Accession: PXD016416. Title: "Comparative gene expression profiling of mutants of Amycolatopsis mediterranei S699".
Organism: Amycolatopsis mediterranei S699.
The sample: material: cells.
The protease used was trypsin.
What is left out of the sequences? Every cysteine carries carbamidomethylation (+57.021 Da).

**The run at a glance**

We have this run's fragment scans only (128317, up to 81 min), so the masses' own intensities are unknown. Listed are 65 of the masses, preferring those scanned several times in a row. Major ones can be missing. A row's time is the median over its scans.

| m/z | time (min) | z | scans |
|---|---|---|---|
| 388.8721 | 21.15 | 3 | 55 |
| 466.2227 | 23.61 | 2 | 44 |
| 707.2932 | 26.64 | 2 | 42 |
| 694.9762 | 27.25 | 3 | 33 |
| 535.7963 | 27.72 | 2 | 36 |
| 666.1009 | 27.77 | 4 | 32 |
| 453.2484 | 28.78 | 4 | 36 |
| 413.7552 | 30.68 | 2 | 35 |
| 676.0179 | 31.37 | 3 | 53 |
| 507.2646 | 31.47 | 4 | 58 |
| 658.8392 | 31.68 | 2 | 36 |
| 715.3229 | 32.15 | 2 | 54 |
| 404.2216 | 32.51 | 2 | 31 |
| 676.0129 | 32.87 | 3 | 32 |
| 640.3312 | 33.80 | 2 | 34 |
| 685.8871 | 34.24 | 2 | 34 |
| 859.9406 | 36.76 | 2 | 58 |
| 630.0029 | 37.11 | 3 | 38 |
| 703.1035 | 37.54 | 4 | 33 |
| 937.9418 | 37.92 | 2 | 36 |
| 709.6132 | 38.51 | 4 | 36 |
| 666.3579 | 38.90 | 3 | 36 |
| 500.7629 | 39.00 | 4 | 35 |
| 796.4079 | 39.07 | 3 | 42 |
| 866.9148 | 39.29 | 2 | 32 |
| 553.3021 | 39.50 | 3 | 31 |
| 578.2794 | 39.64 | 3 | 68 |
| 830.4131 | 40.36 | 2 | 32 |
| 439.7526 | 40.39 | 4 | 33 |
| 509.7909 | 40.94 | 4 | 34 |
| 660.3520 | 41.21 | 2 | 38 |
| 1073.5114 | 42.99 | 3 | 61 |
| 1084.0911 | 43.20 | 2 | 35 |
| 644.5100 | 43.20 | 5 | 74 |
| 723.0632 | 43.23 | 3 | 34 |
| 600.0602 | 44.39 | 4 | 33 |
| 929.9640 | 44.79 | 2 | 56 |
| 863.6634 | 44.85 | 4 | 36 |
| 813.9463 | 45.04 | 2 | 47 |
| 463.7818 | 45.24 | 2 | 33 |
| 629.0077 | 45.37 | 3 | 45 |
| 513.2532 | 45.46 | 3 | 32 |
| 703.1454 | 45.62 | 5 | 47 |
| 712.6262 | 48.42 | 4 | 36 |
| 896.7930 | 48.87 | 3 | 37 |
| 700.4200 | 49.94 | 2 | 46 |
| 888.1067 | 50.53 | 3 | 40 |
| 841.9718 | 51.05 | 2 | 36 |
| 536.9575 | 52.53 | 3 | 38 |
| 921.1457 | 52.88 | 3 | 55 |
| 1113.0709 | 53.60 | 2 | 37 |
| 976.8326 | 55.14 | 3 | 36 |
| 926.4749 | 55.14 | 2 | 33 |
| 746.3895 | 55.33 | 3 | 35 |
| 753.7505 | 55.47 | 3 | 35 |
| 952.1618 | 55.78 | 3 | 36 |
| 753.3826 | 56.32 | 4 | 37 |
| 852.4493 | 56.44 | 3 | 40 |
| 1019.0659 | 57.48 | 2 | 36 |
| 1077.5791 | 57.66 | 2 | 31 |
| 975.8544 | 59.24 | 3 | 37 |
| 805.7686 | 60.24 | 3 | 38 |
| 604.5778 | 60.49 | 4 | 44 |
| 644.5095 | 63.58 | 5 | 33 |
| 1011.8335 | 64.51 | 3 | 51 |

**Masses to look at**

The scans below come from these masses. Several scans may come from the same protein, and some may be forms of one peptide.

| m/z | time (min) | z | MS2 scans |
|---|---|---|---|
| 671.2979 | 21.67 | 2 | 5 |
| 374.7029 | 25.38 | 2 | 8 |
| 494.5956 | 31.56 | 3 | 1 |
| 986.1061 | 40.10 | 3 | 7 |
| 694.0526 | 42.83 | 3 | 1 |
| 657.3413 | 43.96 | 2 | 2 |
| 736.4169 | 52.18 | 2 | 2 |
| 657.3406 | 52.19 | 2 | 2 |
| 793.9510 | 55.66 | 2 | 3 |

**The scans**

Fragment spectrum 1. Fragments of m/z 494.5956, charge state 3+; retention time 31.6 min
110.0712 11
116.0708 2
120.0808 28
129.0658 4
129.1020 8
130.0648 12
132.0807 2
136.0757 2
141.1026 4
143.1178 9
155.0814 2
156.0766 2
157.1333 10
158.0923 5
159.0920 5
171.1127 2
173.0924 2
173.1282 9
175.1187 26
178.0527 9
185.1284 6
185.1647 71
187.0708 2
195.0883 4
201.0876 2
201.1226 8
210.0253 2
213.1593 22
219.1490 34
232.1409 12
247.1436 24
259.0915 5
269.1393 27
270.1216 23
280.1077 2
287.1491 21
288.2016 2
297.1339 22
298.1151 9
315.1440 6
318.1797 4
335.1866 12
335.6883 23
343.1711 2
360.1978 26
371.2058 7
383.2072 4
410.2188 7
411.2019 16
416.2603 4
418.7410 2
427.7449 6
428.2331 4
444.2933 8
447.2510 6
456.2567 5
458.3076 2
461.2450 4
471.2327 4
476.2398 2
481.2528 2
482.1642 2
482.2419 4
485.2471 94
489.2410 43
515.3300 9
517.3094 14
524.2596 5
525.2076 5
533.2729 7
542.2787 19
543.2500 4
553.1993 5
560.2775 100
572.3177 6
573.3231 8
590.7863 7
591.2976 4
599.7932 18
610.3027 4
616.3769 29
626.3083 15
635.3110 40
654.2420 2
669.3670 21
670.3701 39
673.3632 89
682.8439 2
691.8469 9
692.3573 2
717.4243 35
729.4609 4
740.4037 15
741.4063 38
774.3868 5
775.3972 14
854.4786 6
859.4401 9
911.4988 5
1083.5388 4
Peptide matches:
* VLADGDGHTTAGVLR: secure, 99%
From: Holliday junction branch migration complex subunit RuvA (ruvA, A0A9R0P085)
Explained peaks: a2 = 185.16, y13^2+ = 635.31, y7 = 717.42, y6 = 616.38, y1 = 175.12, b2 = 213.16, y11^2+ = 542.28, y12^2+ = 599.79, y13-H2O^2+ = 626.31, Imm-H = 110.07, y14^2+ = 691.85, y5 = 515.33, y4 = 444.29, y11-H2O^2+ = 533.27, y12-H2O^2+ = 590.79, y9-H2O^2+ = 447.25, y8^2+ = 427.74, y8 = 854.48, y9 = 911.50, y9^2+ = 456.26, y1-NH3 = 158.09, y11 = 1083.54, y14-H2O^2+ = 682.84, y2 = 288.20, y8-H2O^2+ = 418.74
Probable second peptide in the scan: QWLAEQGR [z=2] - y2 = 232.14, b2 = 315.14, y3 = 360.20, y4 = 489.24, y5 = 560.28, y6 = 673.36, y7 = 859.44

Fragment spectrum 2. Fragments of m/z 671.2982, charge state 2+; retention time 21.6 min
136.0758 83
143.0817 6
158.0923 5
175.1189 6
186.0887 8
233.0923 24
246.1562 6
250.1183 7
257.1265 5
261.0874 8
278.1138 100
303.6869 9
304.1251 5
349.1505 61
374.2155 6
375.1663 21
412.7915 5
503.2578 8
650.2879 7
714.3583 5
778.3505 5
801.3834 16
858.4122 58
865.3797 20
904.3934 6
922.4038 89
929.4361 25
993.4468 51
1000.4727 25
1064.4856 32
Peptide matches:
* YNAAGSQM(ox)EQAR: secure, 99%
From: DUF1542 domain-containing protein (RAM_34930, A0A9R0UBW7)
Explained peaks: b2 = 278.11, y8 = 922.40, Imm-Y = 136.08, b3 = 349.15, y8-CH4SO = 858.41, y9 = 993.45, y10 = 1064.49, y7 = 865.38, y7-CH4SO = 801.38, b2-NH3 = 261.09, int NA = 186.09, y4 = 503.26, a2 = 250.12, y5 = 650.29, y3 = 374.22, y1 = 175.12, int AA = 143.08, y2 = 246.16, y8-H2O = 904.39, y6 = 778.35, int NAA = 257.13, y1-NH3 = 158.09

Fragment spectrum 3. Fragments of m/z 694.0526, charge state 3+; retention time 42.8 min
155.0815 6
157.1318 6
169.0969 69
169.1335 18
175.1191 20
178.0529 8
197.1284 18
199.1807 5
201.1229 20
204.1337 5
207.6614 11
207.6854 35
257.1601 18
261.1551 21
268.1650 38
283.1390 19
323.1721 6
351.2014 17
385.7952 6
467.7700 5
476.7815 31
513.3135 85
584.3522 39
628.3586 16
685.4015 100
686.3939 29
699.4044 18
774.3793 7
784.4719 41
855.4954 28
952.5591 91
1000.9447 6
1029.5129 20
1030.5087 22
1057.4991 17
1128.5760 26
Peptide matches:
* DKVTALAGTGDVPAVTAPGALR: probable, 90%
From: Holliday junction branch migration complex subunit RuvA (ruvA, A0A9R0P085)
Explained peaks: y7 = 685.40, y10 = 952.56, y5 = 513.31, int PA = 169.10, y8 = 784.47, y6 = 584.35, int VPA = 268.17, y10^2+ = 476.78, y9 = 855.50, b12 = 1128.58, b11 iso1 = 1030.51, b11 = 1029.51, y1 = 175.12, int VT = 201.12, int VP-CO = 169.13, int VP = 197.13, y5^2+ = 257.16, b7 = 699.40, b6 = 628.36, int PG = 155.08, y10-H2O^2+ = 467.77

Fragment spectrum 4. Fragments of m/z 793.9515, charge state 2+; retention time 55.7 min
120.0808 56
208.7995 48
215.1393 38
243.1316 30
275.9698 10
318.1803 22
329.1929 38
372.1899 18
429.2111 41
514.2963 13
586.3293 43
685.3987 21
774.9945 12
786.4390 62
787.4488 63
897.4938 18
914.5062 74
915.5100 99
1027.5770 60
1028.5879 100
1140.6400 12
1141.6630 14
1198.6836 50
Peptide matches:
* ELFGLLQTVSGIGPR: secure, 99%
From: Holliday junction branch migration complex subunit RuvA (ruvA, A0A9R0P085)
Explained peaks: y9 = 914.51, y8 iso1 = 787.45, y8 = 786.44, y10 = 1027.58, Imm-F = 120.08, y6 = 586.33, b4-H2O = 429.21, y3 = 329.19, a2 = 215.14, b2 = 243.13, int LFG = 318.18, y7 = 685.40, b3-H2O = 372.19, y9-NH3 = 897.49, y10^2+ = 514.30

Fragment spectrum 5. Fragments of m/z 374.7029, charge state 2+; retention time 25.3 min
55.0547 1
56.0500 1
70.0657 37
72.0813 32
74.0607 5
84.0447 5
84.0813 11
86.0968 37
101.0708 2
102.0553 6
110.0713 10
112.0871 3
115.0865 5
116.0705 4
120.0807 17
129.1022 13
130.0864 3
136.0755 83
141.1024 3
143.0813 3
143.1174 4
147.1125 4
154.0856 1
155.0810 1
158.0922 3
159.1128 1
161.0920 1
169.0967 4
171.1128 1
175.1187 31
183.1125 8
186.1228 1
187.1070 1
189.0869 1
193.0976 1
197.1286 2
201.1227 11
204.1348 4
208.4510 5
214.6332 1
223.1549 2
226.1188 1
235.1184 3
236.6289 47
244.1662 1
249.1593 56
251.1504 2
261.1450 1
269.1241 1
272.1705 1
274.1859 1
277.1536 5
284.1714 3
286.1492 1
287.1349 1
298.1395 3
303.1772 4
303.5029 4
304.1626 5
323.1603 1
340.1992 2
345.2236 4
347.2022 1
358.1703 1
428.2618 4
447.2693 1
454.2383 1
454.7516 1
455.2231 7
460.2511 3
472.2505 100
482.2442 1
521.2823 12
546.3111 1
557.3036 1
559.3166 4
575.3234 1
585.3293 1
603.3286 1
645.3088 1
Peptide matches: none found

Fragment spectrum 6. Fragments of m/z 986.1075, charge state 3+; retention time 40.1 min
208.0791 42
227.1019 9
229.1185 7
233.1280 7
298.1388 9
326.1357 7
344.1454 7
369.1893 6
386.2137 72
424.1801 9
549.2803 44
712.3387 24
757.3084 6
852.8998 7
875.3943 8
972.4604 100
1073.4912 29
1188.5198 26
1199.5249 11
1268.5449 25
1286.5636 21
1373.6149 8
Peptide matches:
* EVDVEGQHYAASPEAGQDTPYYYPGGR: probable, 90%
From: DUF1542 domain-containing protein (RAM_34930, A0A9R0UBW7)
Explained peaks: y8 = 972.46, y4 = 386.21, y5 = 549.28, y9 = 1073.49, y10 = 1188.52, b12-H2O = 1268.54, y6 = 712.34, b12 = 1286.56, b11 = 1199.52, int PE = 227.10, int PEA = 298.14, y7 = 875.39, y12 = 1373.61, b3-H2O = 326.14, b2 = 229.12, b3 = 344.15, y4-NH3 = 369.19

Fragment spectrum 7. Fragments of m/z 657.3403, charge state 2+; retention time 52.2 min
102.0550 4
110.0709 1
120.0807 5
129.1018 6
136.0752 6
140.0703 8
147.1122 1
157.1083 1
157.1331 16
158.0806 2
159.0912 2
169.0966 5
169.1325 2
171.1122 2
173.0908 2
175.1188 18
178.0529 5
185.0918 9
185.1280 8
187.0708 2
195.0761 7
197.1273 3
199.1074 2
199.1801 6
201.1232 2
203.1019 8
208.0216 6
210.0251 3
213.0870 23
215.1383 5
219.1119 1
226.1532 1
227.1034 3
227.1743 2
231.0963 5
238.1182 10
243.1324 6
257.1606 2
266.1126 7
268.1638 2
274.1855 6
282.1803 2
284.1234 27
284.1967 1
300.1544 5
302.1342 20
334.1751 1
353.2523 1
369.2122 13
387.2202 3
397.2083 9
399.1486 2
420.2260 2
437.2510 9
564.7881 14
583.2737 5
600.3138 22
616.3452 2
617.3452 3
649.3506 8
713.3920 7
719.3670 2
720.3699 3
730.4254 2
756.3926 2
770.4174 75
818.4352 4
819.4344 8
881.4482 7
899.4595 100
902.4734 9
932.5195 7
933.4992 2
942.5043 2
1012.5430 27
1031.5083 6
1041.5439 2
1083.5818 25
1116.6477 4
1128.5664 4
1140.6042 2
Peptide matches:
* ETAIEGLYYVR: secure, 99%
From: DUF1542 domain-containing protein (RAM_34930, A0A9R0UBW7)
Explained peaks: y7 = 899.46, y6 = 770.42, b3-H2O = 284.12, y8 = 1012.54, y9 = 1083.58, b2-H2O = 213.09, y4 = 600.31, b3 = 302.13, y1 = 175.12, int AI-CO = 157.13, b4-H2O = 397.21, y3 = 437.25, int AI = 185.13, a2 = 203.10, y7-H2O = 881.45, y5 = 713.39, Imm-Y = 136.08, int IE = 243.13, y2 = 274.19, b2 = 231.10, int IEG = 300.15, int IE-CO = 215.14, b6-H2O = 583.27, a1 = 102.06, int EG = 187.07, int TA = 173.09, y3-NH3 = 420.23, int GL = 171.11, y2-NH3 = 257.16, int GLY = 334.18, y1-H2O = 157.11

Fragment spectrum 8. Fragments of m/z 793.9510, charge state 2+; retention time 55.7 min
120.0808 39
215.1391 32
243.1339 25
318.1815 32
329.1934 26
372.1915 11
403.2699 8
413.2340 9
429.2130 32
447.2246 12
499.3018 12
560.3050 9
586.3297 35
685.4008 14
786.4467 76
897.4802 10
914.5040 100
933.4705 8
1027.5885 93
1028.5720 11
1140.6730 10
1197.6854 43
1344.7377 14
The same precursor as scan 4 and at about the same time. Recurring here: scan 4's b2, y3, y6, y7, y8, y9 and y10.
Peptide matches:
* ELFGLLQTVSGIGPR: secure, 99%
From: Holliday junction branch migration complex subunit RuvA (ruvA, A0A9R0P085)
Explained peaks: y9 = 914.50, y10 = 1027.59, y8 = 786.45, y12 = 1197.69, Imm-F = 120.08, y6 = 586.33, int LFG = 318.18, b4-H2O = 429.21, a2 = 215.14, y3 = 329.19, b2 = 243.13, y7 = 685.40, b4 = 447.22, y5 = 499.30, b3-H2O = 372.19, y9-NH3 = 897.48, y11 = 1140.67, b5 = 560.31

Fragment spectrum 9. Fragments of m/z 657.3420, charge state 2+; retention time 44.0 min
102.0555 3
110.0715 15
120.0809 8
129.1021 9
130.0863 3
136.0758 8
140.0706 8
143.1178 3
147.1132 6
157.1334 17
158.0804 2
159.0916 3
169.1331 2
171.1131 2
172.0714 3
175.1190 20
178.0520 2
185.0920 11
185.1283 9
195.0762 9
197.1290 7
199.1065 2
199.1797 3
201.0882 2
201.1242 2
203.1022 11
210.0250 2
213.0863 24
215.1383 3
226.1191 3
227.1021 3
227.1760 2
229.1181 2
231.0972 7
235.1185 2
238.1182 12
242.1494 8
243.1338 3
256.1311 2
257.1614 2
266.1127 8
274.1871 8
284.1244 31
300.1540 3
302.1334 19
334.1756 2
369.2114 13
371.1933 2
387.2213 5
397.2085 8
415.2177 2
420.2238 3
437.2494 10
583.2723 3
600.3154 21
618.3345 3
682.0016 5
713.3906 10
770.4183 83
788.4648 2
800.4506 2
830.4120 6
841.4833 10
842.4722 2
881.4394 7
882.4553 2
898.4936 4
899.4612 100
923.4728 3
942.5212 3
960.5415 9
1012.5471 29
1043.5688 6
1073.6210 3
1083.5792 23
Same precursor as scan 7, but 8 min earlier. Shared peaks include scan 7's y2, y3, y4, y5, y6, y7, y8 and y9.
Peptide matches:
* ETAIEGLYYVR: secure, 99%
From: DUF1542 domain-containing protein (RAM_34930, A0A9R0UBW7)
Explained peaks: y7 = 899.46, y6 = 770.42, b3-H2O = 284.12, y8 = 1012.55, b2-H2O = 213.09, y9 = 1083.58, y4 = 600.32, y1 = 175.12, b3 = 302.13, int AI-CO = 157.13, a2 = 203.10, y3 = 437.25, y5 = 713.39, int AI = 185.13, b4-H2O = 397.21, Imm-Y = 136.08, y2 = 274.19, b2 = 231.10, a4 = 387.22, b6-H2O = 583.27, int IE-CO = 215.14, int IE = 243.13, a1 = 102.06, int IEG = 300.15, y3-NH3 = 420.22, int GL-CO = 143.12, int AIEG = 371.19, int GLY = 334.18, y2-NH3 = 257.16, int GL = 171.11, b4 = 415.22

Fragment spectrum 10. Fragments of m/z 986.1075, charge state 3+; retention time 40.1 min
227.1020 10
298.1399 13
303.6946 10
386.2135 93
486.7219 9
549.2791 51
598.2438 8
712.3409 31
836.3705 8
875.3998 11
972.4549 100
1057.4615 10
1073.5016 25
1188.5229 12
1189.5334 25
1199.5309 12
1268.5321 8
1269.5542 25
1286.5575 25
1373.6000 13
Same precursor as scan 6 and at about the same time. Recurring here: scan 6's y4, y5, y6, y7, y8, y9, y10 and y12.
Peptide matches:
* EVDVEGQHYAASPEAGQDTPYYYPGGR: probable, 90%
From: DUF1542 domain-containing protein (RAM_34930, A0A9R0UBW7)
Explained peaks: y8 = 972.45, y4 = 386.21, y5 = 549.28, y6 = 712.34, b12 = 1286.56, b12-NH3 = 1269.55, y9 = 1073.50, int PEA = 298.14, y12 = 1373.60, y10 = 1188.52, b11 = 1199.53, y7 = 875.40, b9 = 1057.46, int PE = 227.10, b12-H2O = 1268.53, int PEAGQD = 598.24

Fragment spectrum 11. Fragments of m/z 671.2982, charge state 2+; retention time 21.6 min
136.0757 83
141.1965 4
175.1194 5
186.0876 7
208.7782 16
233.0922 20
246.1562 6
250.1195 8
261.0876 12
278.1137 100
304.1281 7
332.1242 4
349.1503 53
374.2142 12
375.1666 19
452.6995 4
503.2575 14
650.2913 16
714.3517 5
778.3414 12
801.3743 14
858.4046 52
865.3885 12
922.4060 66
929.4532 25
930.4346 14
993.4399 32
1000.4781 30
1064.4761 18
Same precursor as scan 2 and at about the same time. The peaks in common include that scan's y2, y3, y4, y5, y7, y8, y9 and y10.
Peptide matches:
* YNAAGSQM(ox)EQAR: secure, 99%
From: DUF1542 domain-containing protein (RAM_34930, A0A9R0UBW7)
Explained peaks: b2 = 278.11, Imm-Y = 136.08, y8 = 922.41, b3 = 349.15, y8-CH4SO = 858.40, y9 = 993.44, y10-CH4SO = 1000.48, y10 = 1064.48, y5 = 650.29, y4 = 503.26, b2-NH3 = 261.09, y3 = 374.21, y7 = 865.39, a2 = 250.12, int NA = 186.09, y2 = 246.16, y1 = 175.12, y6-CH4SO = 714.35, y8-H2O^2+ = 452.70, b3-NH3 = 332.12

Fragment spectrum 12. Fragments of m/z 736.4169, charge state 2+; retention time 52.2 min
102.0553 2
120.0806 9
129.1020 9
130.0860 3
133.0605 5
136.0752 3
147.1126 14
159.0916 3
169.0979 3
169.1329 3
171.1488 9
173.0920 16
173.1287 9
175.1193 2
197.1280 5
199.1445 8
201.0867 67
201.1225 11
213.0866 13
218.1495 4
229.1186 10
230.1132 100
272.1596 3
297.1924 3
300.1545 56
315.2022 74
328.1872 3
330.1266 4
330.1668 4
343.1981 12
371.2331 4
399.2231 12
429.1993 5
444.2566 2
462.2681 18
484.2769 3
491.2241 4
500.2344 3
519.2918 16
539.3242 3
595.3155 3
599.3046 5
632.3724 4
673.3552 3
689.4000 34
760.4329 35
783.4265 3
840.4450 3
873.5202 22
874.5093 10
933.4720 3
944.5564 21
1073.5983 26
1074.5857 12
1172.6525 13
Peptide matches:
* AEVVEALAGLGFPAK: probable, 90%
From: Holliday junction branch migration complex subunit RuvA (ruvA, A0A9R0P085)
Explained peaks: y3 = 315.20, b2 = 201.09, b3 = 300.15, y8 = 760.43, y7 = 689.40, y11 = 1073.60, y9 = 873.52, y10 = 944.56, y4 = 462.27, a2 = 173.09, y5 = 519.29, y1 = 147.11, b4 = 399.22, y2-NH3 = 201.12, int EV = 229.12, int VV-CO = 171.15, y1-H2O = 129.10, Imm-F = 120.08, int VV = 199.14, b6 = 599.30, y2 = 218.15, y6 = 632.37, y1-NH3 = 130.09, int EVV = 328.19, int PA = 169.10, b9 = 840.45, a3 = 272.16, b8 = 783.43, y3-H2O = 297.19, y4-H2O = 444.26, Imm-E = 102.06

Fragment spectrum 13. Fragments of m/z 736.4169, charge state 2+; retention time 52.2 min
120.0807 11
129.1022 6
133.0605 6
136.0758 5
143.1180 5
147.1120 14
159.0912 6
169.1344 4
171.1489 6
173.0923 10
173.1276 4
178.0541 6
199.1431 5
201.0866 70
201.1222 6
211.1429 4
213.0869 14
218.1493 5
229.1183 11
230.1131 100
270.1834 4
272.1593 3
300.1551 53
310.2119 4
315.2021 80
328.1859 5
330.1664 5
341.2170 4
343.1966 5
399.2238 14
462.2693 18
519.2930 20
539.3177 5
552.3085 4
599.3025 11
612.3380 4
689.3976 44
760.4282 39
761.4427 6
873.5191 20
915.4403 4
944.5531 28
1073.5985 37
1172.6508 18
Same precursor as scan 12 and at about the same time. Shared peaks include scan 12's y3, y4, y5, y7, y8, y9, y10 and y11.
Peptide matches:
* AEVVEALAGLGFPAK: probable, 90%
From: Holliday junction branch migration complex subunit RuvA (ruvA, A0A9R0P085)
Explained peaks: y3 = 315.20, b2 = 201.09, b3 = 300.16, y7 = 689.40, y8 = 760.43, y11 = 1073.60, y10 = 944.55, y5 = 519.29, y9 = 873.52, y4 = 462.27, b4 = 399.22, y1 = 147.11, b6 = 599.30, Imm-F = 120.08, int EV = 229.12, a2 = 173.09, int VV-CO = 171.15, y1-H2O = 129.10, y2-NH3 = 201.12, int EVV = 328.19, y2 = 218.15, int VV = 199.14, a3 = 272.16

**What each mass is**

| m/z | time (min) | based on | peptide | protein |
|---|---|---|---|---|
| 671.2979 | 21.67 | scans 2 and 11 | YNAAGSQM(ox)EQAR | DUF1542 domain-containing protein (A0A9R0UBW7) |
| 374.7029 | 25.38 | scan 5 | unknown | - |
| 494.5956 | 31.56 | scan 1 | VLADGDGHTTAGVLR | ruvA |
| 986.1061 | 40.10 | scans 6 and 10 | EVDVEGQHYAASPEAGQDTPYYYPGGR | DUF1542 domain-containing protein (A0A9R0UBW7) |
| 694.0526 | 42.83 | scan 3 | DKVTALAGTGDVPAVTAPGALR | ruvA |
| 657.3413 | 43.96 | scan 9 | ETAIEGLYYVR | DUF1542 domain-containing protein (A0A9R0UBW7) |
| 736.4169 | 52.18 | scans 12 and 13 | AEVVEALAGLGFPAK | ruvA |
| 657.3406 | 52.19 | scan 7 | ETAIEGLYYVR | DUF1542 domain-containing protein (A0A9R0UBW7) |
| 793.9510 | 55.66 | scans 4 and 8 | ELFGLLQTVSGIGPR | ruvA |

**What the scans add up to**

- Scans 1, 3, 4, 8, 12 and 13: 4 peptides of Holliday junction branch migration complex subunit RuvA (ruvA, A0A9R0P085). These scans cover residues 69-83, 129-165 and 174-188 of its 198 residues.
- Scans 2, 6, 7, 9, 10 and 11: 3 peptides of DUF1542 domain-containing protein (RAM_34930, A0A9R0UBW7). These scans cover residues 72-83, 93-103 and 134-160 of its 275 residues.